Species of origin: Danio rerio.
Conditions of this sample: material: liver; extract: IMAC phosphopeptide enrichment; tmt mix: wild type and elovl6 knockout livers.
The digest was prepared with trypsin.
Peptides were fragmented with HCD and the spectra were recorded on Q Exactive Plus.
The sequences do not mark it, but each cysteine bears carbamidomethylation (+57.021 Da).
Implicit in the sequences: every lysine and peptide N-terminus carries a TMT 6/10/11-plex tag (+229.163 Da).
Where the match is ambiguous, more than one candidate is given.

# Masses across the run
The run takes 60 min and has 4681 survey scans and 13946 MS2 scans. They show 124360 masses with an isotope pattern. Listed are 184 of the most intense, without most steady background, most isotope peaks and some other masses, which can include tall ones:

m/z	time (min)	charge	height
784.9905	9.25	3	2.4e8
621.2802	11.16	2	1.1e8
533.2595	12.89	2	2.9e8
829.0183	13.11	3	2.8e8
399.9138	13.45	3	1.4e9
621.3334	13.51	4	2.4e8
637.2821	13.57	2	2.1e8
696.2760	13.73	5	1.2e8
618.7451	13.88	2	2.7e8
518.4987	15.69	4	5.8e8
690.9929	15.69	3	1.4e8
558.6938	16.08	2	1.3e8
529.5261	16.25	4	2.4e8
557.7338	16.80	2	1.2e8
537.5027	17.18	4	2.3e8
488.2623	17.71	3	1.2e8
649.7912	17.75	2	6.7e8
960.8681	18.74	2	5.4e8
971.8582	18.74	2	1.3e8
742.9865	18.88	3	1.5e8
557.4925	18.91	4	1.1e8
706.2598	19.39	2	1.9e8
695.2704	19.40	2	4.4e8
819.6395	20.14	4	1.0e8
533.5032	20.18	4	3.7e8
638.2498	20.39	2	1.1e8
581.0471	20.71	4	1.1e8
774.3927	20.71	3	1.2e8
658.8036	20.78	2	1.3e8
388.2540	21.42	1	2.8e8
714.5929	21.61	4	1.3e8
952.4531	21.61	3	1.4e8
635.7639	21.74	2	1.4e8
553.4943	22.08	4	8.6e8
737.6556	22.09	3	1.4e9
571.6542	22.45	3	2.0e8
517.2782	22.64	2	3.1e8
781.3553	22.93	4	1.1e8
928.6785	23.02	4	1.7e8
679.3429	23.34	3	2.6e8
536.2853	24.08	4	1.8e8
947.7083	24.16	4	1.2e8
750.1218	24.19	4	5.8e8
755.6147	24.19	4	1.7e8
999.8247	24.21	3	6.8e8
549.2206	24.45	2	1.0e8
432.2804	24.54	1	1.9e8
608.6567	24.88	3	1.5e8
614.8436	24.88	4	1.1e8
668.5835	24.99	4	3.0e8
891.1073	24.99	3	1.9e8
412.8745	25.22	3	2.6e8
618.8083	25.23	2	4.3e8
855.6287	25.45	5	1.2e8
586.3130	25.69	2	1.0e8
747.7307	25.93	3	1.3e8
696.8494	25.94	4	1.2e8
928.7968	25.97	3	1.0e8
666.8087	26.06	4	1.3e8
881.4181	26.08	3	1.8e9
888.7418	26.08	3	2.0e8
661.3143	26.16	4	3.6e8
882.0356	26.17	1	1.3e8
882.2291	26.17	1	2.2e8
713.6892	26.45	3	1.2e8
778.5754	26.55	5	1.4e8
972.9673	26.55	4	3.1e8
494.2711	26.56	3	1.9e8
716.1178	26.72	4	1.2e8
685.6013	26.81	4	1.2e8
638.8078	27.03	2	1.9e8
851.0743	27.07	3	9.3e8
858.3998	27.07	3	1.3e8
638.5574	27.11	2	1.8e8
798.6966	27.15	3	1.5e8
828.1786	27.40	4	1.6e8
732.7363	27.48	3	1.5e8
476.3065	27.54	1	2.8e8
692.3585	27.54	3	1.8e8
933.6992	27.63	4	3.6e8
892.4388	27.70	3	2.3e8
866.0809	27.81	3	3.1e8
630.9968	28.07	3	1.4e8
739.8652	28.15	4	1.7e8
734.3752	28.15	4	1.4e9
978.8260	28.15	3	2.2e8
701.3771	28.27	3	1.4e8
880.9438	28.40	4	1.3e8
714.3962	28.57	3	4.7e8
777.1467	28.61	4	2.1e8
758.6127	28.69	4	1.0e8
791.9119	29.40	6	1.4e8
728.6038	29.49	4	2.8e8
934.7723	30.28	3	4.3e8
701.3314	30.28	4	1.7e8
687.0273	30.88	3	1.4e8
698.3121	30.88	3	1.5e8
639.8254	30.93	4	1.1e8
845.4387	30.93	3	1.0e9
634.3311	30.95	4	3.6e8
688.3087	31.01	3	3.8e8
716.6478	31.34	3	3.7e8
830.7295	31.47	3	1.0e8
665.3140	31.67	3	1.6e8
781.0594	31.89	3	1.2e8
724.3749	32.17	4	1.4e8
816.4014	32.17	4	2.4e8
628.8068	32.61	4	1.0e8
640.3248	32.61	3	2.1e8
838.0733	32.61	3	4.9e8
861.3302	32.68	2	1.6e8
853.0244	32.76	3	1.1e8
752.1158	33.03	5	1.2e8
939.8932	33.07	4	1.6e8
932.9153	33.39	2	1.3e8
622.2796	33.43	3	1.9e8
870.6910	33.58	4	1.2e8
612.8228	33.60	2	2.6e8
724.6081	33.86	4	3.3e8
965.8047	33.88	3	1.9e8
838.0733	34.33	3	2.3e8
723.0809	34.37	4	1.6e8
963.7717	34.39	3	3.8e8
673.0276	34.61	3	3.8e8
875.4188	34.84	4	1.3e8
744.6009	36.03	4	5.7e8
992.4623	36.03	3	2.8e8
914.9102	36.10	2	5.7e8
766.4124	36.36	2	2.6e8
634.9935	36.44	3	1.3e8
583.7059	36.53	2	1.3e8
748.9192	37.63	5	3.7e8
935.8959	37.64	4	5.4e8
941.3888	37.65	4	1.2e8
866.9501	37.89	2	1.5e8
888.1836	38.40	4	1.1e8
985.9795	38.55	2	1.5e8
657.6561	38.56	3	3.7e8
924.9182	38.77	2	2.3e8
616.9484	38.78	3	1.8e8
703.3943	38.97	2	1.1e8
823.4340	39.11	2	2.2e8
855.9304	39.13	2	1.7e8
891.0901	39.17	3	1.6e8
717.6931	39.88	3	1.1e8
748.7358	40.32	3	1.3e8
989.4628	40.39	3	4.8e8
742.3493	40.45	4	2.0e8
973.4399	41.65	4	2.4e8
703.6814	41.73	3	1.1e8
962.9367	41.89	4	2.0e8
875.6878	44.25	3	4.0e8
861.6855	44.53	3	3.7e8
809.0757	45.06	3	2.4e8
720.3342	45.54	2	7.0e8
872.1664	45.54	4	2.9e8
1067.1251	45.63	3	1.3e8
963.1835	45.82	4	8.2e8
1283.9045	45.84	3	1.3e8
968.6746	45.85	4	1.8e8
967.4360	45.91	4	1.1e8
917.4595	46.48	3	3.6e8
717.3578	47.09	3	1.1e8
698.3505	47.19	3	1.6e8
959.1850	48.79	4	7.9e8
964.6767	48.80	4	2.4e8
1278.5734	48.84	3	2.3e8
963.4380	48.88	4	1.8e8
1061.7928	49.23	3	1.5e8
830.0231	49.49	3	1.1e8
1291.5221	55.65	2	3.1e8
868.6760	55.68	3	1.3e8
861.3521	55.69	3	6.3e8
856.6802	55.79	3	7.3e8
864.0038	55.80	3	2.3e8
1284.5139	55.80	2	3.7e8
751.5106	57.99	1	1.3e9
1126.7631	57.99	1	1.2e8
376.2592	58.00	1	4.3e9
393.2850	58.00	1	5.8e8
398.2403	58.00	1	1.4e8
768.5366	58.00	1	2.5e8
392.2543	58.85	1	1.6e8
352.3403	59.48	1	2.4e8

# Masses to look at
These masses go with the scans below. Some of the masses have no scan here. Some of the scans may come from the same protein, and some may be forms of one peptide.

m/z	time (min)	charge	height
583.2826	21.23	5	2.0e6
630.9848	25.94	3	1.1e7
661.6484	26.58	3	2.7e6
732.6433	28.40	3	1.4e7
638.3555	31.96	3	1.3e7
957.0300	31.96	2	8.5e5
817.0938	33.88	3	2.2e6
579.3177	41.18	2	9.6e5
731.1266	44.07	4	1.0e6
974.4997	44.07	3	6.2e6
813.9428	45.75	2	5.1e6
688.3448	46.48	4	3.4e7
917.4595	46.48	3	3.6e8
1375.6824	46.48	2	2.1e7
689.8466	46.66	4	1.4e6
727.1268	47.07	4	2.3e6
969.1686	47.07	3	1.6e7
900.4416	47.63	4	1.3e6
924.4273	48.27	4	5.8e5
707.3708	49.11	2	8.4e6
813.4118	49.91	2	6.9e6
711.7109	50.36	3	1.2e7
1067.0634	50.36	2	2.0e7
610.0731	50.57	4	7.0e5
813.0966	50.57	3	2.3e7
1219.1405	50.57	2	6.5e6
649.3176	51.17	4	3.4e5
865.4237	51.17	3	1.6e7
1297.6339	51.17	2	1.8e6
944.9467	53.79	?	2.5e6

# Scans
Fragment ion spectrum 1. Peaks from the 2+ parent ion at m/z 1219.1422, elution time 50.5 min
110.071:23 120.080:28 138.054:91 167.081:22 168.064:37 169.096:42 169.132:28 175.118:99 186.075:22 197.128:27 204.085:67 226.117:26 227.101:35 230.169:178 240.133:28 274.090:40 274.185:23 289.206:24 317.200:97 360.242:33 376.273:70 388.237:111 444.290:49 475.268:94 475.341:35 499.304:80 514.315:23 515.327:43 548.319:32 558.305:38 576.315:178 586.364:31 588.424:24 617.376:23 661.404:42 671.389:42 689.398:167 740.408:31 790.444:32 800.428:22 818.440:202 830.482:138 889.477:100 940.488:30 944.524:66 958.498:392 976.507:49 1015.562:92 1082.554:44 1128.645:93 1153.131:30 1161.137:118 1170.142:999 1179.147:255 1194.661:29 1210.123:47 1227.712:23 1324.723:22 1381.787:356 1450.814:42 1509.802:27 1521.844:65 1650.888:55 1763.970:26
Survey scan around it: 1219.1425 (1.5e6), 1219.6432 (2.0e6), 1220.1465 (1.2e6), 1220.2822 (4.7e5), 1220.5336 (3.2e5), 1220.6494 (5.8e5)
Candidate sequences:
- SASTIEAS(+79.97)PGVIANPFAAGIVR (confident, 99%)
Protein: Protein scribble homolog (scrib, Q4H4B6)
Labelled peaks: y1+ 175.118, y2+ 274.185, y4+ 444.290, y5+ 515.327, y6+ 586.364, y8+ 830.482, y9+ 944.524, y10+ 1015.562, y11+ 1128.645, y12+ 1227.712, y14+ 1381.787, b1+ 317.200, b2+ 388.237, b3+ 475.268, b4+ 576.315, b5+ 689.398, b6+ 818.440, b7+ 889.477, y15-H3PO4+ 1450.814, y16-H3PO4+ 1521.844, y17-H3PO4+ 1650.888, y18-H3PO4+ 1763.970, b4-H2O+ 558.305, b5-H2O+ 671.389, b6-H2O+ 800.428, b8-H3PO4+ 958.498, b12-H3PO4+ 1324.723, b14-H3PO4+ 1509.802, a1+ 289.206, a2+ 360.242, a4+ 548.319, a5+ 661.404, a6+ 790.444, p-H3PO4++ 1170.142, p-H2O++ 1210.123, Imm-F 120.080, whole tag 230.169

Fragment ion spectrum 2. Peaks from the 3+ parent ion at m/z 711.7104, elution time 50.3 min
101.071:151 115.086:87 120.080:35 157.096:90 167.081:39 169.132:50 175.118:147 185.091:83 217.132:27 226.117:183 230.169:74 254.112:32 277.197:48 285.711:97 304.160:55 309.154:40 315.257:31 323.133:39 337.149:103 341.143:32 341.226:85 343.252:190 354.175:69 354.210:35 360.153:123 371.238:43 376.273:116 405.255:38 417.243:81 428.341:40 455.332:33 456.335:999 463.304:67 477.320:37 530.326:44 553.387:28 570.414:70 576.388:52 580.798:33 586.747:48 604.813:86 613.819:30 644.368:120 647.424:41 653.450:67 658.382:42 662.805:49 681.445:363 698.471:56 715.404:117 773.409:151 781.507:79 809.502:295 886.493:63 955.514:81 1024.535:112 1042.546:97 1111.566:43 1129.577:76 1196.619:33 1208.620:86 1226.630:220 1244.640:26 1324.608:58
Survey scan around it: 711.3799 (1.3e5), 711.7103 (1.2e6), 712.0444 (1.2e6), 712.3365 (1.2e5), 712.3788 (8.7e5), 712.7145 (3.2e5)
Candidate sequences:
- LLPQQPSSS(+79.97)LENLLER (leaning, 70%)
- LLPQQPSS(+79.97)SLENLLER (doubtful, 20%)
- LLPQQPS(+79.97)SSLENLLER (doubtful, 5%)
Protein: Protein scribble homolog (scrib, Q4H4B6)
Labelled peaks, assuming the first: y1+ 175.118, y2+ 304.160, y3+ 417.243, y4+ 530.326, y5+ 644.368, y6+ 773.409, y7+ 886.493, y11+ 1324.608, y11++ 662.805, b1+ 343.252, b2+ 456.335, b3+ 553.387, b4+ 681.445, b5+ 809.502, y8-H3PO4+ 955.514, y9-H3PO4+ 1042.546, y10-H3PO4+ 1129.577, y11-H3PO4+ 1226.630, y11-H3PO4++ 613.819, a1+ 315.257, a2+ 428.341, a4+ 653.450, a5+ 781.507, PS-CO internal 157.096, PS-H2O internal 167.081, PS internal 185.091, PQ internal 226.117, PQQ internal 354.175, Imm-Q 101.071, whole tag 230.169

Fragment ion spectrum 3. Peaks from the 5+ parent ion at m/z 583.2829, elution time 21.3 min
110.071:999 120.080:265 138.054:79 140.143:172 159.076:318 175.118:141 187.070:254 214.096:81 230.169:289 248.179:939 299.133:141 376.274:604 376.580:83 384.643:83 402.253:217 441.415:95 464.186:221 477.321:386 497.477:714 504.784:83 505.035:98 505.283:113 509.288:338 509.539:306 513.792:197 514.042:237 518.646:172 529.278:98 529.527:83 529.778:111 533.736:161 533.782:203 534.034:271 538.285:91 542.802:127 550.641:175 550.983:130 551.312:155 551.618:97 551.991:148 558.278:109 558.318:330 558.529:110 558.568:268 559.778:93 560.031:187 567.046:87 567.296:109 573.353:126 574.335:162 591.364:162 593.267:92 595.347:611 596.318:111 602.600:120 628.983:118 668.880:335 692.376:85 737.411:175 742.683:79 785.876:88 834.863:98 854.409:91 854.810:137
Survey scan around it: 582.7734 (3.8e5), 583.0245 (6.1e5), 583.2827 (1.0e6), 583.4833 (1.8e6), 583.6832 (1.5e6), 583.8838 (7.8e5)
Candidate sequences:
- DAAHS(+79.97)PHNSQSNIHFPSNANTK (tentative, 55%)
Protein: Protein scribble homolog (scrib, Q4H4B6), if the peptide is right
Labelled peaks: y1+ 376.274, y2+ 477.321, y3+ 591.364, b13++ 834.863, b14+++ 602.600, y3-H2O+ 573.353, y3-NH3+ 574.335, b13-H3PO4++ 785.876, b14-H3PO4++ 854.409, PSN internal 299.133, Imm-H 110.071, Imm-F 120.080, whole tag 230.169

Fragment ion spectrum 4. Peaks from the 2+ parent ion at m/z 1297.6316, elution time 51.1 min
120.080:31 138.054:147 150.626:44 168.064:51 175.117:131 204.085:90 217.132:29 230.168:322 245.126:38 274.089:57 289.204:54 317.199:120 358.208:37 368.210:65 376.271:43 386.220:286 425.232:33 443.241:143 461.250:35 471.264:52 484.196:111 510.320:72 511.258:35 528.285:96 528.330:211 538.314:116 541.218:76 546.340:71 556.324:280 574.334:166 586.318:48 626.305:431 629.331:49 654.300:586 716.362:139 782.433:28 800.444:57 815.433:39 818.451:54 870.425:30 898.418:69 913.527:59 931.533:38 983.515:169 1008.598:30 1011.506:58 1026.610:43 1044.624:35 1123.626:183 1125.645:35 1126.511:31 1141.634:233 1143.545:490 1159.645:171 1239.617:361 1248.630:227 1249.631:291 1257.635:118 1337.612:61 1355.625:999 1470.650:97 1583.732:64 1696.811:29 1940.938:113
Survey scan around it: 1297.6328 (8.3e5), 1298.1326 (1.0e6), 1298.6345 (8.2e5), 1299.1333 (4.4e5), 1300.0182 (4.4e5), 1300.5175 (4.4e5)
Candidate sequences:
- SS(+79.97)GLPFLLDPDCPAVSTGPAQR (fairly confident, 95%)
Protein: Protein scribble homolog (scrib, Q4H4B6)
Labelled peaks: y1+ 175.117, y4+ 471.264, y5+ 528.285, y6+ 629.331, y7+ 716.362, y8+ 815.433, y10+ 983.515, y11+ 1143.545, y13+ 1355.625, y14+ 1470.650, y15+ 1583.732, y16+ 1696.811, y18+ 1940.938, b1+ 317.199, b2+ 484.196, b3+ 541.218, b4+ 654.300, b6+ 898.418, b7+ 1011.506, b9+ 1239.617, y5-NH3+ 511.258, y11-NH3+ 1126.511, y13-H2O+ 1337.612, b2-H3PO4+ 386.220, b3-H3PO4+ 443.241, b4-H3PO4+ 556.324, b6-H3PO4+ 800.444, b7-H3PO4+ 913.527, b8-H3PO4+ 1026.610, b9-H3PO4+ 1141.634, a1+ 289.204, a4+ 626.305, a6+ 870.425, p-H3PO4++ 1248.630, PF-CO internal 217.132, PF internal 245.126, LPF internal 358.208, PFLLD internal 586.318, Imm-F 120.080, whole tag 230.168

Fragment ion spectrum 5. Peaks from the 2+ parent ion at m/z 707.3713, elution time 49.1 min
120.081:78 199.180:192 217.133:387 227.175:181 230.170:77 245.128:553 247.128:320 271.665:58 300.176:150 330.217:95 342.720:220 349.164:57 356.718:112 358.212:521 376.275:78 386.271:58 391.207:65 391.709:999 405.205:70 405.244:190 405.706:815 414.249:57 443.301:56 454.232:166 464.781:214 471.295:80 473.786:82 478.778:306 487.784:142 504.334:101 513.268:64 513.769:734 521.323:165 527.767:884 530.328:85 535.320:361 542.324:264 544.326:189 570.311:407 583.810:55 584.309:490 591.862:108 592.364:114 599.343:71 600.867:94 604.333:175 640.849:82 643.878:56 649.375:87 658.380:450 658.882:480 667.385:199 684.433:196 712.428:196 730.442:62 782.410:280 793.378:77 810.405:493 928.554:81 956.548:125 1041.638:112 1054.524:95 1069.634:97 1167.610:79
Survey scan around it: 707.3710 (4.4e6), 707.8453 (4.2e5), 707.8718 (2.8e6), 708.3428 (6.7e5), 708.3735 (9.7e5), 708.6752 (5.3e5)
Candidate sequences:
- RSS(+79.97)GLPFLLD (tentative, 60%)
- RS(+79.97)SGLPFLLD (doubtful, 35%)
Protein: Protein scribble homolog (scrib, Q4H4B6)
Labelled peaks, assuming the first: y2+ 247.128, y5+ 604.333, b1+ 386.271, b5+ 810.405, b5++ 405.706, b6++ 454.232, b7+ 1054.524, b7++ 527.767, b8+ 1167.610, b8++ 584.309, b9++ 640.849, b3-H3PO4+ 542.324, b4-H3PO4+ 599.343, b5-H3PO4+ 712.428, b5-NH3+ 793.378, b5-H3PO4++ 356.718, b6-H3PO4++ 405.244, b7-H3PO4+ 956.548, b7-H3PO4++ 478.778, b8-H3PO4+ 1069.634, b8-H3PO4++ 535.320, b9-H3PO4++ 591.862, a5+ 782.410, p-H3PO4++ 658.380, LL-CO internal 199.180, PF-CO internal 217.133, LL internal 227.175, PF internal 245.128, LPF internal 358.212, LPFL internal 471.295, Imm-F 120.081, whole tag 230.170, b9-H3PO4++ 13C 592.364, p-H3PO4++ 13C 658.882

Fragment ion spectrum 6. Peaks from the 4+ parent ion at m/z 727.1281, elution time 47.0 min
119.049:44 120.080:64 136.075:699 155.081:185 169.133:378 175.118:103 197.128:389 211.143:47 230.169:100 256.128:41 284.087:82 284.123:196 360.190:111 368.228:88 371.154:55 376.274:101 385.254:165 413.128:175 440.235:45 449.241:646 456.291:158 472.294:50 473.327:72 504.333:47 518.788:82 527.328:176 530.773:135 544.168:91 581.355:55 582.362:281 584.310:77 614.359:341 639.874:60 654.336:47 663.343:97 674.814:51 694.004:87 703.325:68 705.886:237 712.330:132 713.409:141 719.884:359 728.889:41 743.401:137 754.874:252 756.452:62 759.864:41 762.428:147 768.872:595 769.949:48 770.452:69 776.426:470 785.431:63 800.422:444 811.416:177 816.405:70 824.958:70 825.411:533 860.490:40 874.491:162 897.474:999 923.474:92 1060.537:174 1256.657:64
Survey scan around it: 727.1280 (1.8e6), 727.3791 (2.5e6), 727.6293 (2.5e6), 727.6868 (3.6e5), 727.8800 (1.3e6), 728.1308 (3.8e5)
Candidate sequences:
- LEQRPNS(+79.97)MTGLIPVYPGESAAPIR (confident, 99%)
Protein: Protein scribble homolog (scrib, Q4H4B6)
Labelled peaks: y1+ 175.118, y3+ 385.254, y4+ 456.291, y5+ 527.328, y6+ 614.359, y7+ 743.401, y8+ 800.422, y9+ 897.474, y9++ 449.241, y10+ 1060.537, y10++ 530.773, y12+ 1256.657, b2+ 472.294, b4+ 756.452, b10++ 712.330, b11++ 768.872, b12++ 825.411, b14++ 923.474, y3-NH3+ 368.228, y9-H2O++ 440.235, b7-H3PO4++ 518.788, b8-H3PO4++ 584.310, b9-H2O++ 674.814, b10-H3PO4++ 663.343, b10-H2O++ 703.325, b11-H3PO4++ 719.884, b11-H2O++ 759.864, b12-H3PO4++ 776.426, b12-H2O++ 816.405, b13-H3PO4++ 824.958, b14-H3PO4++ 874.491, PG internal 155.081, PV-CO internal 169.133, PV internal 197.128, IP internal 211.143, PGE internal 284.123, PVY internal 360.190, PGES internal 371.154, Imm-Y 136.075, whole tag 230.169

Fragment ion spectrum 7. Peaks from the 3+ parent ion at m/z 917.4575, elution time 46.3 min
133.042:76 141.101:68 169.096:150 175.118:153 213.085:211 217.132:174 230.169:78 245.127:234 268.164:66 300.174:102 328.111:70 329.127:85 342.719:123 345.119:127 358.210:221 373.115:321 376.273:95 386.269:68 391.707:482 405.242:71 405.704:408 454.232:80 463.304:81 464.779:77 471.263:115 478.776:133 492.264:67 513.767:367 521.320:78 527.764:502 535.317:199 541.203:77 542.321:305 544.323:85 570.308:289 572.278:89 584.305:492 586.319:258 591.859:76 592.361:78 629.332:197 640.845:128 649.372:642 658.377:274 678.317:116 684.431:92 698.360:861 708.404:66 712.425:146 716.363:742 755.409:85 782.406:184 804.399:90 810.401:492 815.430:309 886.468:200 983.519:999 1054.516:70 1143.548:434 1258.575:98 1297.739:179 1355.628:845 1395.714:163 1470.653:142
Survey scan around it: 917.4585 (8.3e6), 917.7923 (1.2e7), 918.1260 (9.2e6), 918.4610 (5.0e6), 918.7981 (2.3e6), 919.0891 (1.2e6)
Relative to scan 4, the neutral mass is about 156.10 Da heavier. Recurring here: that scan's y4+, y6+, y7+, y8+, y10+, y11+, y13+ and y14+. Moved by the same mass: scan 4's b4+ to 810.401 (b5+ here), b6+ to 1054.516 (b7+ here), b9+ to 1395.714 (b10+ here).
Candidate sequences:
- RSS(+79.97)GLPFLLDPDCPAVSTGPAQR (tentative, 55%)
- RS(+79.97)SGLPFLLDPDCPAVSTGPAQR (tentative, 40%)
Protein: Protein scribble homolog (scrib, Q4H4B6)
Labelled peaks, assuming the first: y1+ 175.118, y4+ 471.263, y6+ 629.332, y7+ 716.363, y8+ 815.430, y9+ 886.468, y10+ 983.519, y10++ 492.264, y11+ 1143.548, y11++ 572.278, y12+ 1258.575, y13+ 1355.628, y13++ 678.317, y14+ 1470.653, b1+ 386.269, b5+ 810.401, b5++ 405.704, b6++ 454.232, b7+ 1054.516, b7++ 527.764, b8++ 584.305, b9++ 640.845, b10+ 1395.714, b10++ 698.360, b12++ 804.399, b3-H3PO4+ 542.321, b4-H3PO4++ 300.174, b5-H3PO4+ 712.425, b6-H3PO4++ 405.242, b7-H3PO4++ 478.776, b8-H3PO4++ 535.317, b9-H3PO4++ 591.859, b10-H3PO4+ 1297.739, b10-H3PO4++ 649.372, b12-H3PO4++ 755.409, a5+ 782.406, PA-CO internal 141.101, PA internal 169.096, DP internal 213.085, PF-CO internal 217.132, PF internal 245.127, GLP internal 268.164, DPD internal 328.111, CPA internal 329.127, LPF internal 358.210, PDC internal 373.115, PDCPA internal 541.203, PFLLD internal 586.319, Imm-C(cam) 133.042, whole tag 230.169, b9-H3PO4++ 13C 592.361

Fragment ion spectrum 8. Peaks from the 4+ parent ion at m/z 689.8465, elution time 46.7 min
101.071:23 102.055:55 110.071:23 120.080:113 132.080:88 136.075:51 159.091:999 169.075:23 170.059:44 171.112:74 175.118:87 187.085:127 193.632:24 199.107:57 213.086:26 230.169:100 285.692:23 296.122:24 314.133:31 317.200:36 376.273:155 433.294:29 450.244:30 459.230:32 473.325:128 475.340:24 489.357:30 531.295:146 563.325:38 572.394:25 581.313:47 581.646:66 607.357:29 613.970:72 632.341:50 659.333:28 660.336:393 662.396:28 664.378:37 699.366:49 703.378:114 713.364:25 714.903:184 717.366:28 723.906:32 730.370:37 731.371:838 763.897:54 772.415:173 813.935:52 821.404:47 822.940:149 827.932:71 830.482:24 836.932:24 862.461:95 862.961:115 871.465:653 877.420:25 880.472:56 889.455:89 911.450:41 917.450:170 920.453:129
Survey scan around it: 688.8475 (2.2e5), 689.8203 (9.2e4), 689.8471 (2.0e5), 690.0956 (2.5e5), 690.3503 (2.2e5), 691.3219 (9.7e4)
Candidate sequences:
- SVDEAWPTDTNLNRVS(+79.97)VIQFR (confident, 99%)
Protein: Protein scribble homolog (scrib, Q4H4B6)
Labelled peaks: y1+ 175.118, y3+ 450.244, y4+ 563.325, y5+ 662.396, y11++ 713.364, y12++ 763.897, y13++ 821.404, y15++ 920.453, y15+++ 613.970, b1+ 317.200, b3+ 531.295, b4+ 660.336, b5+ 731.371, b6+ 917.450, y7-H3PO4+ 830.482, y10-H3PO4++ 607.357, y11-H3PO4++ 664.378, y12-H3PO4++ 714.903, y13-H3PO4++ 772.415, y14-H3PO4++ 822.940, y15-H3PO4++ 871.465, a4+ 632.341, a5+ 703.378, a6+ 889.455, PT-CO internal 171.112, PT internal 199.107, PTD-H2O internal 296.122, PTD internal 314.133, Imm-Q 101.071, Imm-E 102.055, Imm-F 120.080, Imm-W 159.091, whole tag 230.169

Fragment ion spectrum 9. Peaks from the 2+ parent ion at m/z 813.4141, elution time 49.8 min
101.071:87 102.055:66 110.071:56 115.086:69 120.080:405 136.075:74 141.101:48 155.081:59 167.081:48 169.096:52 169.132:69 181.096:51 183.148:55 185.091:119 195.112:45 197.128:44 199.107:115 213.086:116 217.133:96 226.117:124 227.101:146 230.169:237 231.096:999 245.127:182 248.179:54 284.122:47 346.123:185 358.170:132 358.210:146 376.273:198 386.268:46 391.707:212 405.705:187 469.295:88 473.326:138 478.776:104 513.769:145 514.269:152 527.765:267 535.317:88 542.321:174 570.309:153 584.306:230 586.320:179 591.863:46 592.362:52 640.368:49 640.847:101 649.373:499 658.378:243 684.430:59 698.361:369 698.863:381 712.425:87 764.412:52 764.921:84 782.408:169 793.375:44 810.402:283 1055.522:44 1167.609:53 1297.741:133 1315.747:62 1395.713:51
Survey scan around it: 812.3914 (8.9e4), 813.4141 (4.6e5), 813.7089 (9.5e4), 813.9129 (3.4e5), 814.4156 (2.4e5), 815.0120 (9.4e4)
Candidate sequences:
- RSS(+79.97)GLPFLLDPD (tentative, 60%)
- RS(+79.97)SGLPFLLDPD (tentative, 40%)
Protein: Protein scribble homolog (scrib, Q4H4B6)
Labelled peaks, assuming the first: y2+ 231.096, y3+ 346.123, b1+ 386.268, b5+ 810.402, b7++ 527.765, b8+ 1167.609, b8++ 584.306, b9++ 640.847, b10+ 1395.713, b10++ 698.361, y2-H2O+ 213.086, b3-H3PO4+ 542.321, b5-H3PO4+ 712.425, b5-NH3+ 793.375, b7-H3PO4++ 478.776, b8-H3PO4++ 535.317, b9-H3PO4++ 591.863, b10-H3PO4+ 1297.741, b10-H3PO4++ 649.373, a5+ 782.408, p-H3PO4++ 764.412, PF-CO internal 217.133, PF internal 245.127, LPF internal 358.210, PFLLD internal 586.320, Imm-F 120.080, whole tag 230.169, b9-H3PO4++ 13C 592.362, b10++ 13C 698.863

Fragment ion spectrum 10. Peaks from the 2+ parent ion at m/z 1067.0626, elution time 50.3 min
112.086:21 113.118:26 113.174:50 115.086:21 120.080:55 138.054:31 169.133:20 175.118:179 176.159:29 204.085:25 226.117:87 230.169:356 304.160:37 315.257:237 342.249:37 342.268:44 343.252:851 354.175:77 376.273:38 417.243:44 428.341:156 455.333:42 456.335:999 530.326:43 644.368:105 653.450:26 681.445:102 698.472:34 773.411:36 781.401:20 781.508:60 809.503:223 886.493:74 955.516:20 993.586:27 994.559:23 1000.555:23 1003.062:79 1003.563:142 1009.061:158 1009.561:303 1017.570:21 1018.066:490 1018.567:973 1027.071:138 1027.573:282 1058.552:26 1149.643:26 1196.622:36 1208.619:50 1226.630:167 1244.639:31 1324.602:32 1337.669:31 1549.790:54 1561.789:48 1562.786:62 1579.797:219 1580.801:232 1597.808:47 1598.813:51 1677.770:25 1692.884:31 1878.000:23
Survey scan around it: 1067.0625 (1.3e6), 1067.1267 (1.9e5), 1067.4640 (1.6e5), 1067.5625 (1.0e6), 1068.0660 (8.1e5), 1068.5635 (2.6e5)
Candidate sequences:
- LLPQQPSSS(+79.97)LENLLER (leaning, 80%)
- LLPQQPSS(+79.97)SLENLLER (doubtful, 15%)
Protein: Protein scribble homolog (scrib, Q4H4B6)
Labelled peaks, assuming the first: y1+ 175.118, y2+ 304.160, y3+ 417.243, y4+ 530.326, y5+ 644.368, y6+ 773.411, y7+ 886.493, y11+ 1324.602, y14+ 1677.770, b1+ 343.252, b2+ 456.335, b4+ 681.445, b5+ 809.503, b7+ 993.586, y8-H3PO4+ 955.516, y11-H3PO4+ 1226.630, y14-H3PO4+ 1579.797, y15-H3PO4+ 1692.884, b9-H3PO4+ 1149.643, a1+ 315.257, a2+ 428.341, a4+ 653.450, a5+ 781.508, p-H3PO4++ 1018.066, PQ internal 226.117, PQQ internal 354.175, Imm-R-NH3 112.086, whole tag 230.169, p-H3PO4++ 13C 1018.567, y14-H3PO4+ 13C 1580.801

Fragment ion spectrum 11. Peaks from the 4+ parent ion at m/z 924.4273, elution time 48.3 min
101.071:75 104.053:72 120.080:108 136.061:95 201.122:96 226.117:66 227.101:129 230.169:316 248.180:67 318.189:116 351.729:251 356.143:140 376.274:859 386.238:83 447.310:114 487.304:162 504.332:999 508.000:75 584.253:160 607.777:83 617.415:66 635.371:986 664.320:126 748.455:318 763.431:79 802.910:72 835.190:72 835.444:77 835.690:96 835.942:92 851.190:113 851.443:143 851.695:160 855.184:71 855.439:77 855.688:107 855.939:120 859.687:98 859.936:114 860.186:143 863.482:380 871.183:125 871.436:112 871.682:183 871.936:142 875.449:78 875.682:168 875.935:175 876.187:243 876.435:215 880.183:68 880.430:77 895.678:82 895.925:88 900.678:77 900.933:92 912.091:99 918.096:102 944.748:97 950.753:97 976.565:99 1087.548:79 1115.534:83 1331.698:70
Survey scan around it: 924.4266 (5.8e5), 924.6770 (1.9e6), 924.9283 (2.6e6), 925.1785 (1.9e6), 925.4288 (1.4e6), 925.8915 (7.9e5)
Candidate sequences:
- KNSM(+15.99)ES(+79.97)IS(+79.97)SVDRDLS(+79.97)PEEIDIMQK (doubtful, 15%)
- KNSM(+15.99)ES(+79.97)ISS(+79.97)VDRDLS(+79.97)PEEIDIMQK (doubtful, 15%)
- KNSM(+15.99)ESIS(+79.97)S(+79.97)VDRDLS(+79.97)PEEIDIMQK (doubtful, 10%)
- KNS(+79.97)M(+15.99)ESIS(+79.97)SVDRDLS(+79.97)PEEIDIMQK (doubtful, 10%)
Protein: Protein scribble homolog (scrib, Q4H4B6), if the peptide is right
Labelled peaks, assuming the first: y1+ 376.274, y2+ 504.332, y3+ 635.371, y3++ 318.189, y4+ 748.455, y5+ 863.482, y6+ 976.565, y9+ 1331.698, b19+++ 944.748, y2-NH3+ 487.304, b3-NH3++ 386.238, b6-NH3++ 607.777, b7-NH3++ 664.320, PE internal 227.101, PEE internal 356.143, PEEID internal 584.253, Imm-Q 101.071, Imm-M 104.053, whole tag 230.169

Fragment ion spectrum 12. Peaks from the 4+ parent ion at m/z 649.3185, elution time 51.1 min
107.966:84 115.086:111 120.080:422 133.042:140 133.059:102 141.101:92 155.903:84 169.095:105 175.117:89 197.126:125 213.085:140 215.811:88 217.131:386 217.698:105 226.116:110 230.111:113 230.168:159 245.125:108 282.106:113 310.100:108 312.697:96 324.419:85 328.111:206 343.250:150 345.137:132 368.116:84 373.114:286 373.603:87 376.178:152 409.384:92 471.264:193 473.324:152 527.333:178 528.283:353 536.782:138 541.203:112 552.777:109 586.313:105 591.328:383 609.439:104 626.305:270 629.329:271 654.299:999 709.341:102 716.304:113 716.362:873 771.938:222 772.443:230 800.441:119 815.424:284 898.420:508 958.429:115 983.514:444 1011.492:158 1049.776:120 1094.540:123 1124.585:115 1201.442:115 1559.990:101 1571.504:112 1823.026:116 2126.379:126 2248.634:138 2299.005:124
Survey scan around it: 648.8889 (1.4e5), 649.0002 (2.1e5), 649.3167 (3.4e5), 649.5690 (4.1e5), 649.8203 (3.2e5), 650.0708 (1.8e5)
The same neutral mass as scan 4, in a different charge state and at about the same time. Recurring here: scan 4's b7+, y1+, y4+, y5+, y6+, y7+, y8+ and y10+.
Candidate sequences:
- SS(+79.97)GLPFLLDPDCPAVSTGPAQR (leaning, 70%)
- S(+79.97)SGLPFLLDPDCPAVSTGPAQR (doubtful, 25%)
Protein: Protein scribble homolog (scrib, Q4H4B6)
Labelled peaks, assuming the first: y1+ 175.117, y4+ 471.264, y5+ 528.283, y6+ 629.329, y7+ 716.362, y8+ 815.424, y10+ 983.514, b4+ 654.299, b6+ 898.420, b7+ 1011.492, b8+ 1124.585, b6-H3PO4+ 800.441, a4+ 626.305, PA-CO internal 141.101, PA internal 169.095, DP internal 213.085, PF-CO internal 217.131, GPA internal 226.116, PF internal 245.125, DPD internal 328.111, PDC internal 373.114, PDCPA internal 541.203, PFLLD internal 586.313, Imm-F 120.080, Imm-C(cam) 133.042, whole tag 230.168

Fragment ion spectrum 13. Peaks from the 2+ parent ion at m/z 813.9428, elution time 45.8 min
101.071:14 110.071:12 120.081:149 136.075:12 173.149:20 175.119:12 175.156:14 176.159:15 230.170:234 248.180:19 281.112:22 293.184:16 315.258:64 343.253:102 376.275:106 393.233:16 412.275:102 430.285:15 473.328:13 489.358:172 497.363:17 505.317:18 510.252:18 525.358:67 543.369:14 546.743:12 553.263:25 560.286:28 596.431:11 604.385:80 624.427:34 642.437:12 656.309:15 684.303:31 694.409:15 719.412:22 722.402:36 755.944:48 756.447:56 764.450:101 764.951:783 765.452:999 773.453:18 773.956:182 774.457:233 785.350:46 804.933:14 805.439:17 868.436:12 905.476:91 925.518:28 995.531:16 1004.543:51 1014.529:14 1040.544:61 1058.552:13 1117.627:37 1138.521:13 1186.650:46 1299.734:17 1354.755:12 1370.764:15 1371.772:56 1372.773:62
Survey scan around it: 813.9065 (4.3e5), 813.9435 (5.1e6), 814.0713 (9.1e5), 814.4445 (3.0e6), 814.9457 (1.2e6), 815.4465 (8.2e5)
Candidate sequences:
- IS(+79.97)LVGEDDLK (confident, 99%)
Protein: Protein scribble homolog (scrib, Q4H4B6)
Labelled peaks: y1+ 376.275, y2+ 489.358, y3+ 604.385, y4+ 719.412, y6+ 905.476, y7+ 1004.543, y8+ 1117.627, b1+ 343.253, b2+ 510.252, b4+ 722.402, b8+ 1138.521, y9-H3PO4+ 1186.650, b2-H3PO4+ 412.275, b3-H3PO4+ 525.358, b4-H3PO4+ 624.427, b7-H3PO4+ 925.518, b8-H3PO4+ 1040.544, a1+ 315.258, a4+ 694.409, p-H3PO4++ 764.951, p-H2O++ 804.933, whole tag 230.170, p-H3PO4++ 13C 765.452, p-H2O++ 13C 805.439

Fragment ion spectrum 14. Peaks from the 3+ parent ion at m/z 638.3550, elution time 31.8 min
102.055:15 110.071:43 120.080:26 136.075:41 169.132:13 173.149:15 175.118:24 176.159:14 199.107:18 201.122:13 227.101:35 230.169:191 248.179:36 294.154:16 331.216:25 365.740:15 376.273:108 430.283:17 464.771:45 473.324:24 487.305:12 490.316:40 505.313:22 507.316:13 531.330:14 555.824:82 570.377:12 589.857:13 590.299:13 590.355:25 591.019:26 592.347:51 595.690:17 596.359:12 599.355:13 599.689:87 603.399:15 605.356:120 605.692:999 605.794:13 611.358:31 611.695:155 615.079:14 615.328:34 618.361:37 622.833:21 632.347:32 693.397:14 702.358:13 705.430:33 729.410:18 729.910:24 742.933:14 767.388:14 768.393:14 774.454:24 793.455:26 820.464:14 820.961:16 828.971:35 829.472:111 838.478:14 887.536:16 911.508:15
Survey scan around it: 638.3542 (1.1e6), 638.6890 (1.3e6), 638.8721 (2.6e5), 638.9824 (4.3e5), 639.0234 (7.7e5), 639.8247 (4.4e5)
Candidate sequences:
- TVTSPGRLS(+79.97)LSEK (confident, 99%)
Protein: a variant or close relative of Protein scribble homolog (scrib, Q4H4B6)
Labelled peaks: y1+ 376.273, y2+ 505.313, y3+ 592.347, y4+ 705.430, b1+ 331.216, b2+ 430.283, b3+ 531.330, b4+ 618.361, b7++ 464.771, y2-H2O+ 487.305, y5-H3PO4+ 774.454, y6-H3PO4+ 887.536, y9-H3PO4++ 599.355, y11-H3PO4++ 693.397, y12-H3PO4++ 742.933, b7-NH3+ 911.508, b9-H3PO4++ 555.824, p-H3PO4+++ 605.692, p-H2O+++ 632.347, VT internal 201.122, Imm-E 102.055, whole tag 230.169

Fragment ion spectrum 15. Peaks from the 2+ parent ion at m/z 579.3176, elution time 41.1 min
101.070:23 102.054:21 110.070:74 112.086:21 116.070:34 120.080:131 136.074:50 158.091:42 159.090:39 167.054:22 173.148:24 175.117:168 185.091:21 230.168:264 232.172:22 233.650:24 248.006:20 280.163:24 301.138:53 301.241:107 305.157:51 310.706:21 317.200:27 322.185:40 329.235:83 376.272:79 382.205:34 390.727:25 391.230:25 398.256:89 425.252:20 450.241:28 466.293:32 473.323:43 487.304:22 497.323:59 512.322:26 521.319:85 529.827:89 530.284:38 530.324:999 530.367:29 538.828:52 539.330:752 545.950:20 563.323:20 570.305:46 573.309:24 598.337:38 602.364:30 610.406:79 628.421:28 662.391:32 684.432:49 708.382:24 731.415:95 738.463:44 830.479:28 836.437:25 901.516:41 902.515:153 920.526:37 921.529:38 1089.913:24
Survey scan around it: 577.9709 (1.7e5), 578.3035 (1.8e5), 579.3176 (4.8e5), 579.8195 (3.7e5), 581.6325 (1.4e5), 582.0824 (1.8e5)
Relative to scan 8, this peptide measures about 1598.74 Da lighter. The peaks in common include that scan's y1+, y3+, y4+ and y5+.
Candidate sequences:
- VS(+79.97)VIQFR (confident, 99%)
Protein: Protein scribble homolog (scrib, Q4H4B6)
Labelled peaks: y1+ 175.117, y2+ 322.185, y3+ 450.241, y4+ 563.323, y5+ 662.391, b1+ 329.235, b4+ 708.382, b5+ 836.437, y1-NH3+ 158.091, y2-NH3+ 305.157, y6-H3PO4+ 731.415, b2-H3PO4+ 398.256, b3-H3PO4+ 497.323, b4-H3PO4+ 610.406, b5-H3PO4+ 738.463, a1+ 301.241, p-H3PO4++ 530.324, p-H2O++ 570.305, Imm-Q 101.070, Imm-R-NH3 112.086, Imm-F 120.080, whole tag 230.168

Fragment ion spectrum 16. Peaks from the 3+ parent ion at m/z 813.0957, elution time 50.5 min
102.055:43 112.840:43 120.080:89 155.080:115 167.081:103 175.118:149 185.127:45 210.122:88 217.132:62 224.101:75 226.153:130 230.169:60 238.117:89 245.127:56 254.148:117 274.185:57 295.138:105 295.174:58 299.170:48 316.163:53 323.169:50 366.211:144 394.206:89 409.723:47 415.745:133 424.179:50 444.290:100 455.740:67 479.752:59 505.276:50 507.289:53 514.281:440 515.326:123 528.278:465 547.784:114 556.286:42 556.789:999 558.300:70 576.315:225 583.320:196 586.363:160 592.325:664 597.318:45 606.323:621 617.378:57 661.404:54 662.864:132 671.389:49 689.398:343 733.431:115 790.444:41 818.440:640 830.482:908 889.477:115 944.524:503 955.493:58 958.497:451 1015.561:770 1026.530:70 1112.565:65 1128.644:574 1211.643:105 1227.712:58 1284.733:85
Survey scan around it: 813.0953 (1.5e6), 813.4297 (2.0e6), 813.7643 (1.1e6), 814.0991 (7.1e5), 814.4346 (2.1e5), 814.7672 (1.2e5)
Same neutral mass as scan 1, at another charge and at about the same time. The peaks in common include that scan's y4+, y5+, y6+, y8+, y9+, y10+, y11+ and y12+.
Candidate sequences:
- SASTIEAS(+79.97)PGVIANPFAAGIVR (confident, 99%)
Protein: Protein scribble homolog (scrib, Q4H4B6)
Labelled peaks: y1+ 175.118, y2+ 274.185, y4+ 444.290, y5+ 515.326, y6+ 586.363, y7+ 733.431, y8+ 830.482, y8++ 415.745, y9+ 944.524, y10+ 1015.561, y11+ 1128.644, y12+ 1227.712, y13+ 1284.733, b4+ 576.315, b5+ 689.398, b6+ 818.440, b7+ 889.477, b4-H2O+ 558.300, b5-H2O+ 671.389, b8-H3PO4+ 958.497, b10-H3PO4+ 1112.565, b11-H3PO4+ 1211.643, a5+ 661.404, a6+ 790.444, PG internal 155.080, IA internal 185.127, PF-CO internal 217.132, PF internal 245.127, PGV internal 254.148, IAN internal 299.170, PFA internal 316.163, Imm-E 102.055, Imm-F 120.080, whole tag 230.169

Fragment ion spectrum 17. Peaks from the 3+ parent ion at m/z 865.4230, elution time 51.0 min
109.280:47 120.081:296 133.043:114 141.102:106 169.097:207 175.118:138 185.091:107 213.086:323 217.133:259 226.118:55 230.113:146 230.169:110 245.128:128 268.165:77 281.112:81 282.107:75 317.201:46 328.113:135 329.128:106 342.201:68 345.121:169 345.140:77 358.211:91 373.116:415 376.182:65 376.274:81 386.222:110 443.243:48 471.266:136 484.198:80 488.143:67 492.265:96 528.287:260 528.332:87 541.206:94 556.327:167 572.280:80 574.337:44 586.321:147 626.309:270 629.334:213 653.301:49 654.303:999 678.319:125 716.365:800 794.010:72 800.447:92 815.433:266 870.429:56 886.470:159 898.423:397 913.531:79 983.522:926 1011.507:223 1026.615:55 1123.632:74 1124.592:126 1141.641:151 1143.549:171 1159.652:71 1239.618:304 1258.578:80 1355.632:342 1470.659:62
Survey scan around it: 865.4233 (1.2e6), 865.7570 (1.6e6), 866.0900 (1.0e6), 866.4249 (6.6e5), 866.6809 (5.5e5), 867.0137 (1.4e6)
The same neutral mass as scan 4, in a different charge state and at about the same time. The peaks in common include scan 4's y5+, y6+, y7+, y8+, y10+, y11+, y13+ and y14+.
Candidate sequences:
- SS(+79.97)GLPFLLDPDCPAVSTGPAQR (fairly confident, 95%)
Protein: Protein scribble homolog (scrib, Q4H4B6)
Labelled peaks: y1+ 175.118, y4+ 471.266, y5+ 528.287, y6+ 629.334, y7+ 716.365, y8+ 815.433, y9+ 886.470, y10+ 983.522, y10++ 492.265, y11+ 1143.549, y11++ 572.280, y12+ 1258.578, y13+ 1355.632, y13++ 678.319, y14+ 1470.659, b1+ 317.201, b2+ 484.198, b4+ 654.303, b6+ 898.423, b7+ 1011.507, b8+ 1124.592, b9+ 1239.618, b2-H3PO4+ 386.222, b3-H3PO4+ 443.243, b4-H3PO4+ 556.327, b6-H3PO4+ 800.447, b7-H3PO4+ 913.531, b8-H3PO4+ 1026.615, b9-H3PO4+ 1141.641, a4+ 626.309, a6+ 870.429, PA-CO internal 141.102, PA internal 169.097, DP-CO internal 185.091, DP internal 213.086, PF-CO internal 217.133, GPA internal 226.118, PF internal 245.128, GLP internal 268.165, DPD internal 328.113, CPA internal 329.128, LLD internal 342.201, LPF internal 358.211, PDC internal 373.116, DPDC internal 488.143, PDCPA internal 541.206, PFLLD internal 586.321, Imm-F 120.081, Imm-C(cam) 133.043, whole tag 230.169

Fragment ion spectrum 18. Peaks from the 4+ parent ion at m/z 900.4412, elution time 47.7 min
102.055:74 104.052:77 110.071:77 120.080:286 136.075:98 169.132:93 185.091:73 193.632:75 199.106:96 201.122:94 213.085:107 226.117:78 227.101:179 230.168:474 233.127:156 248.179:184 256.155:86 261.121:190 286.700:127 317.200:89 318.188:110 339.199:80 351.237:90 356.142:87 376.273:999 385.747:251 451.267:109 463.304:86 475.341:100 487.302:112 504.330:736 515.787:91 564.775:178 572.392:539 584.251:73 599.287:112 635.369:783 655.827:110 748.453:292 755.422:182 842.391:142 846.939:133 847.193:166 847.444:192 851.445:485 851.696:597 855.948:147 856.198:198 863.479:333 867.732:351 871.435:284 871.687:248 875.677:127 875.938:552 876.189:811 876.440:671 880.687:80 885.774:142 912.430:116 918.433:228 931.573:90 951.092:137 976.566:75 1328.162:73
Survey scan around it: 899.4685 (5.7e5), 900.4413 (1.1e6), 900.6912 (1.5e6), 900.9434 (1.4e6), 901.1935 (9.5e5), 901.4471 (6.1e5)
Candidate sequences:
- KNS(+79.97)MES(+79.97)ISSVDRDLSPEEIDIMQK (fairly confident, 90%)
Protein: Protein scribble homolog (scrib, Q4H4B6)
Labelled peaks: y1+ 376.273, y2+ 504.330, y3+ 635.369, y3++ 318.188, y4+ 748.453, y5+ 863.479, y6+ 976.566, b2++ 351.237, b5++ 564.775, b20+++ 951.092, y2-NH3+ 487.302, b3-H3PO4++ 385.747, b4-H3PO4++ 451.267, b5-H3PO4++ 515.787, b6-H3PO4++ 599.287, b7-H3PO4++ 655.827, p-H3PO4++++ 875.938, PEE internal 356.142, PEEID internal 584.251, Imm-E 102.055, Imm-M 104.052, whole tag 230.168, p-H3PO4++++ 13C 876.189, p-H3PO4++++ 13C2 876.440

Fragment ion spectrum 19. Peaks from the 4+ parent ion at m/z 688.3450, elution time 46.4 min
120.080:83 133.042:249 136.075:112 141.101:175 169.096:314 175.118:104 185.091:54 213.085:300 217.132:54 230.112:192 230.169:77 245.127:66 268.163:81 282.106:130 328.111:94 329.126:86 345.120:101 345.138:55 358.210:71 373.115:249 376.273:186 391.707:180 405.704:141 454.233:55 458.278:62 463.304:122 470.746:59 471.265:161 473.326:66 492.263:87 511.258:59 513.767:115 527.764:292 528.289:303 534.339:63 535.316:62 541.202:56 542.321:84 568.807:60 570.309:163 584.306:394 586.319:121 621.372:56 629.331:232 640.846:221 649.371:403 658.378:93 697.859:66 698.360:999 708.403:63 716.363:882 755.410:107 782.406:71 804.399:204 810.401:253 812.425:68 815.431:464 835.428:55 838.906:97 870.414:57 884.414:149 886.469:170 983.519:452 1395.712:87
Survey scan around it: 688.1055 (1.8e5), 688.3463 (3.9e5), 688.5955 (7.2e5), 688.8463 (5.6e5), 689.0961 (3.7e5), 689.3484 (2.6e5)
Compared with scan 4, this peptide measures about 156.10 Da heavier. Shared peaks include scan 4's y1+, y4+, y5+, y6+, y7+, y8+ and y10+. Shifted by that mass: that scan's b4+ to 810.401 (b5+ here), b9+ to 1395.712 (b10+ here).
Candidate sequences:
- RSS(+79.97)GLPFLLDPDCPAVSTGPAQR (tentative, 60%)
- RS(+79.97)SGLPFLLDPDCPAVSTGPAQR (tentative, 40%)
Protein: Protein scribble homolog (scrib, Q4H4B6)
Labelled peaks, assuming the first: y1+ 175.118, y4+ 471.265, y5+ 528.289, y6+ 629.331, y7+ 716.363, y8+ 815.431, y9+ 886.469, y10+ 983.519, y10++ 492.263, b5+ 810.401, b5++ 405.704, b6++ 454.233, b7++ 527.764, b8++ 584.306, b9++ 640.846, b10+ 1395.712, b10++ 698.360, b12++ 804.399, b13++ 884.414, y5-NH3+ 511.258, b3-H3PO4+ 542.321, b8-H3PO4++ 535.316, b10-H3PO4++ 649.371, b12-H3PO4++ 755.410, b13-H3PO4++ 835.428, a5+ 782.406, PA-CO internal 141.101, PA internal 169.096, DP-CO internal 185.091, DP internal 213.085, PF-CO internal 217.132, PF internal 245.127, GLP internal 268.163, DPD internal 328.111, CPA internal 329.126, LPF internal 358.210, PDC internal 373.115, PDCPA internal 541.202, PFLLD internal 586.319, Imm-F 120.080, Imm-C(cam) 133.042, whole tag 230.169

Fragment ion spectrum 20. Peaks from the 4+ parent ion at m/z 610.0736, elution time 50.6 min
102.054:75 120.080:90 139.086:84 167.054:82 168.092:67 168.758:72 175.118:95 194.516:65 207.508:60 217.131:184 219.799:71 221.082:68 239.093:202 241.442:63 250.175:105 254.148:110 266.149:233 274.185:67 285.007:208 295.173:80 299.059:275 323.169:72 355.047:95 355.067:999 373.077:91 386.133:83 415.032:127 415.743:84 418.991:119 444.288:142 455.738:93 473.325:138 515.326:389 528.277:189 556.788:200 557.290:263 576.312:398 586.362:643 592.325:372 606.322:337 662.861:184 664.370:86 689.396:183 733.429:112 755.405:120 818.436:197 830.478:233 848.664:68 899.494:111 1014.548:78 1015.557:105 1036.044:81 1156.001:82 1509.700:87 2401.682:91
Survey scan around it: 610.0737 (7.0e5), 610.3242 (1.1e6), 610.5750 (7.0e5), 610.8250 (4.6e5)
Same neutral mass as scan 16, at another charge and at about the same time. The peaks in common include scan 16's y2+, y4+, y5+, y6+, y7+, y8+, y8++ and y10+.
Candidate sequences:
- SASTIEAS(+79.97)PGVIANPFAAGIVR (confident, 99%)
Protein: Protein scribble homolog (scrib, Q4H4B6)
Labelled peaks: y1+ 175.118, y2+ 274.185, y4+ 444.288, y5+ 515.326, y6+ 586.362, y7+ 733.429, y8+ 830.478, y8++ 415.743, y10+ 1015.557, b4+ 576.312, b5+ 689.396, b6+ 818.436, PGV internal 254.148, Imm-E 102.054, Imm-F 120.080

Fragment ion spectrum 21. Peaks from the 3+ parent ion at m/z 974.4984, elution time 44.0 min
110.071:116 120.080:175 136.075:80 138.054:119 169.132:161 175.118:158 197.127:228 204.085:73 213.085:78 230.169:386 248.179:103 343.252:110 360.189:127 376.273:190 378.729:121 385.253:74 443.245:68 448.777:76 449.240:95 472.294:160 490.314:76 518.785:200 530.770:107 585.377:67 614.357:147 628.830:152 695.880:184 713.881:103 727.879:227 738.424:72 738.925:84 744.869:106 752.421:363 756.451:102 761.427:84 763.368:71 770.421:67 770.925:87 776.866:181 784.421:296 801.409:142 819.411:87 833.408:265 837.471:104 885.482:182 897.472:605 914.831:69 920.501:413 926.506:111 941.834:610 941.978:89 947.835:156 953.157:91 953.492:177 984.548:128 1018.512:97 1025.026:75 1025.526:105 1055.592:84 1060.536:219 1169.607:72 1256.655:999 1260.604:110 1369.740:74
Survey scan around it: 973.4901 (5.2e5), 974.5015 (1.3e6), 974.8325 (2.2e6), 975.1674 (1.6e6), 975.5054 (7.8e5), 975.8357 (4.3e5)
Relative to scan 6, this peptide measures about 15.99 Da heavier. The peaks in common include scan 6's y1+, y3+, y6+, y9+, y9++, y10+, y10++ and y12+. Moved by the same mass, divided by the ion's charge: that scan's b11++ to 776.866, b12++ to 833.408.
Candidate sequences:
- LEQRPNS(+79.97)M(+15.99)TGLIPVYPGESAAPIR (fairly confident, 95%)
Protein: Protein scribble homolog (scrib, Q4H4B6)
Labelled peaks: y1+ 175.118, y3+ 385.253, y6+ 614.357, y9+ 897.472, y9++ 449.240, y10+ 1060.536, y10++ 530.770, y12+ 1256.655, y12++ 628.830, y13+ 1369.740, y15++ 770.421, b1+ 343.252, b2+ 472.294, b4+ 756.451, b4++ 378.729, b11++ 776.866, b12++ 833.408, b7-H3PO4++ 518.785, b11-H3PO4++ 727.879, b12-H3PO4++ 784.421, b21-NH3++ 1260.604, p-H3PO4+++ 941.834, p-CH4SO+++ 953.157, PV-CO internal 169.132, PV internal 197.127, PVY internal 360.189, Imm-Y 136.075, whole tag 230.169, y15++ 13C 770.925, p-CH4SO+++ 13C 953.492

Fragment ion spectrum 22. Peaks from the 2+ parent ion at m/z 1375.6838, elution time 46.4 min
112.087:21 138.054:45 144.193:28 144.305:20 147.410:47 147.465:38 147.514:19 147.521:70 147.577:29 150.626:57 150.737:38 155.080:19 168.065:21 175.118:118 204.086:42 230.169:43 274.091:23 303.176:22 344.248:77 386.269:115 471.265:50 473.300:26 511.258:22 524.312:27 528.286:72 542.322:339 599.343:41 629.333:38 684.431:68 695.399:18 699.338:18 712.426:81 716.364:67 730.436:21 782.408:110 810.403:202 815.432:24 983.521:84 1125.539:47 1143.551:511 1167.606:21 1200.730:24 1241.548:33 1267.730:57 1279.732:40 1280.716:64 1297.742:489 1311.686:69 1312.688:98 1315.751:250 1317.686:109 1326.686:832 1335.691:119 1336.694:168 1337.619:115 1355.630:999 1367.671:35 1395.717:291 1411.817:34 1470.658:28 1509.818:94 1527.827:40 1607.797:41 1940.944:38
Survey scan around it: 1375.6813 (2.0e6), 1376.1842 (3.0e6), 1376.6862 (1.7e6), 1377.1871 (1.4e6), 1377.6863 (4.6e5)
Relative to scan 4, the neutral mass is about 156.10 Da heavier. Recurring here: that scan's y6+, y7+, y8+, y10+, y11+, y13+, y14+ and y18+. Moved by the same mass: that scan's b1+ to 473.300 (b2+ here), b4+ to 810.403 (b5+ here), b7+ to 1167.606 (b8+ here), b9+ to 1395.717 (b10+ here).
Candidate sequences:
- RSS(+79.97)GLPFLLDPDCPAVSTGPAQR (fairly confident, 90%)
- RS(+79.97)SGLPFLLDPDCPAVSTGPAQR (doubtful, 5%)
Protein: Protein scribble homolog (scrib, Q4H4B6)
Labelled peaks, assuming the first: y1+ 175.118, y2+ 303.176, y4+ 471.265, y5+ 528.286, y6+ 629.333, y7+ 716.364, y8+ 815.432, y10+ 983.521, y11+ 1143.551, y13+ 1355.630, y14+ 1470.658, y18+ 1940.944, b1+ 386.269, b2+ 473.300, b5+ 810.403, b8+ 1167.606, b10+ 1395.717, b12+ 1607.797, y5-NH3+ 511.258, y7-NH3+ 699.338, y11-H2O+ 1125.539, y12-NH3+ 1241.548, y13-H2O+ 1337.619, b3-H3PO4+ 542.322, b4-H3PO4+ 599.343, b5-H3PO4+ 712.426, b10-H3PO4+ 1297.742, b12-H3PO4+ 1509.818, a5+ 782.408, p-H3PO4++ 1326.686, GP internal 155.080, Imm-R-NH3 112.087, whole tag 230.169

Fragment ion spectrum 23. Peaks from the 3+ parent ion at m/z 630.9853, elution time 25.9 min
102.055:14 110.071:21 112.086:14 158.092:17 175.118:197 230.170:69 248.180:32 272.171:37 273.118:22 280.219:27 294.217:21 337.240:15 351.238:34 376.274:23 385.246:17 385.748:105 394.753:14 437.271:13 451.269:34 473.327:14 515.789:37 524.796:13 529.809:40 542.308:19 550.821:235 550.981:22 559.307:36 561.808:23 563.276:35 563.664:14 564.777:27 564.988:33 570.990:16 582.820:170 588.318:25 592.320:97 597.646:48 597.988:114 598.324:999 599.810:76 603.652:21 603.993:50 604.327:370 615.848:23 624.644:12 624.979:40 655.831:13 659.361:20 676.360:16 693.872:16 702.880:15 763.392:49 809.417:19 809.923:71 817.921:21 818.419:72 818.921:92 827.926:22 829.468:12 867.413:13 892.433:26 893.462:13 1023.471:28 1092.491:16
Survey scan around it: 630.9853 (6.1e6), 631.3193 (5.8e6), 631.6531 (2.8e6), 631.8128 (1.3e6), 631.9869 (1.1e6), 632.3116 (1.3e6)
Candidate sequences:
- KNS(+79.97)MESISSVDR (confident, 99%)
Protein: Protein scribble homolog (scrib, Q4H4B6)
Labelled peaks: y1+ 175.118, y5+ 563.276, y6+ 676.360, y7+ 763.392, y8+ 892.433, y9+ 1023.471, b1++ 294.217, b2++ 351.238, b5++ 564.777, y1-NH3+ 158.092, y2-NH3+ 273.118, y10-H3PO4+ 1092.491, b3-H3PO4++ 385.748, b4-H3PO4++ 451.269, b5-H3PO4++ 515.789, b6-H3PO4++ 559.307, b7-H3PO4++ 615.848, b7-H2O++ 655.831, b8-H3PO4++ 659.361, b9-H3PO4++ 702.880, b11-H3PO4++ 809.923, p-H3PO4+++ 598.324, p-H2O+++ 624.979, Imm-E 102.055, Imm-R-NH3 112.086, whole tag 230.170

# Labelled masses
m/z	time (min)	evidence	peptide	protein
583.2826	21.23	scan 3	DAAHS(+79.97)PHNSQSNIHFPSNANTK (uncertain)	scrib, if the peptide is right
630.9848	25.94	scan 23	KNS(+79.97)MESISSVDR	scrib
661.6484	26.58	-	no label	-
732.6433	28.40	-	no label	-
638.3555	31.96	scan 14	TVTSPGRLS(+79.97)LSEK	a variant or close relative of scrib
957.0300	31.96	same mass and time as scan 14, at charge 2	TVTSPGRLS(+79.97)LSEK	a variant or close relative of scrib
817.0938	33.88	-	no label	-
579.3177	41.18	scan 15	VS(+79.97)VIQFR	scrib
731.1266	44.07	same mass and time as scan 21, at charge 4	LEQRPNS(+79.97)M(+15.99)TGLIPVYPGESAAPIR	scrib
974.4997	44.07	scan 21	LEQRPNS(+79.97)M(+15.99)TGLIPVYPGESAAPIR	scrib
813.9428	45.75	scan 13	IS(+79.97)LVGEDDLK	scrib
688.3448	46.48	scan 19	RSS(+79.97)GLPFLLDPDCPAVSTGPAQR (site uncertain)	scrib
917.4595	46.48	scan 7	RSS(+79.97)GLPFLLDPDCPAVSTGPAQR (site uncertain)	scrib
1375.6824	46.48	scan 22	RSS(+79.97)GLPFLLDPDCPAVSTGPAQR (site uncertain)	scrib
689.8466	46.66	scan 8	SVDEAWPTDTNLNRVS(+79.97)VIQFR	scrib
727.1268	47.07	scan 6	LEQRPNS(+79.97)MTGLIPVYPGESAAPIR	scrib
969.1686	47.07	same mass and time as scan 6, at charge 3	LEQRPNS(+79.97)MTGLIPVYPGESAAPIR	scrib
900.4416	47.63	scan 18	KNS(+79.97)MES(+79.97)ISSVDRDLSPEEIDIMQK	scrib
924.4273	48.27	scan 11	KNSM(+15.99)ES(+79.97)IS(+79.97)SVDRDLS(+79.97)PEEIDIMQK (only a guess)	scrib, if the peptide is right
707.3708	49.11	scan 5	RSS(+79.97)GLPFLLD (site uncertain)	scrib
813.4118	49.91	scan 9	RSS(+79.97)GLPFLLDPD (site uncertain)	scrib
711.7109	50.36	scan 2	LLPQQPSSS(+79.97)LENLLER (site uncertain)	scrib
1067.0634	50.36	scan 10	LLPQQPSSS(+79.97)LENLLER (site uncertain)	scrib
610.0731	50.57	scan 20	SASTIEAS(+79.97)PGVIANPFAAGIVR	scrib
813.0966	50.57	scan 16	SASTIEAS(+79.97)PGVIANPFAAGIVR	scrib
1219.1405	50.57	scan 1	SASTIEAS(+79.97)PGVIANPFAAGIVR	scrib
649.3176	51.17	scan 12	SS(+79.97)GLPFLLDPDCPAVSTGPAQR (site uncertain)	scrib
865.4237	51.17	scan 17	SS(+79.97)GLPFLLDPDCPAVSTGPAQR	scrib
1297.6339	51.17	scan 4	SS(+79.97)GLPFLLDPDCPAVSTGPAQR	scrib
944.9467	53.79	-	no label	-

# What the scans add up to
- Scans 1, 2, 4, 5, 6, 7, 8, 9, 10, 12, 13, 14, 15, 16, 17, 18, 19, 20, 21, 22 and 23: 13 peptides of Protein scribble homolog (scrib, Q4H4B6) or of its close relatives. Scans 3 and 11 may belong here too.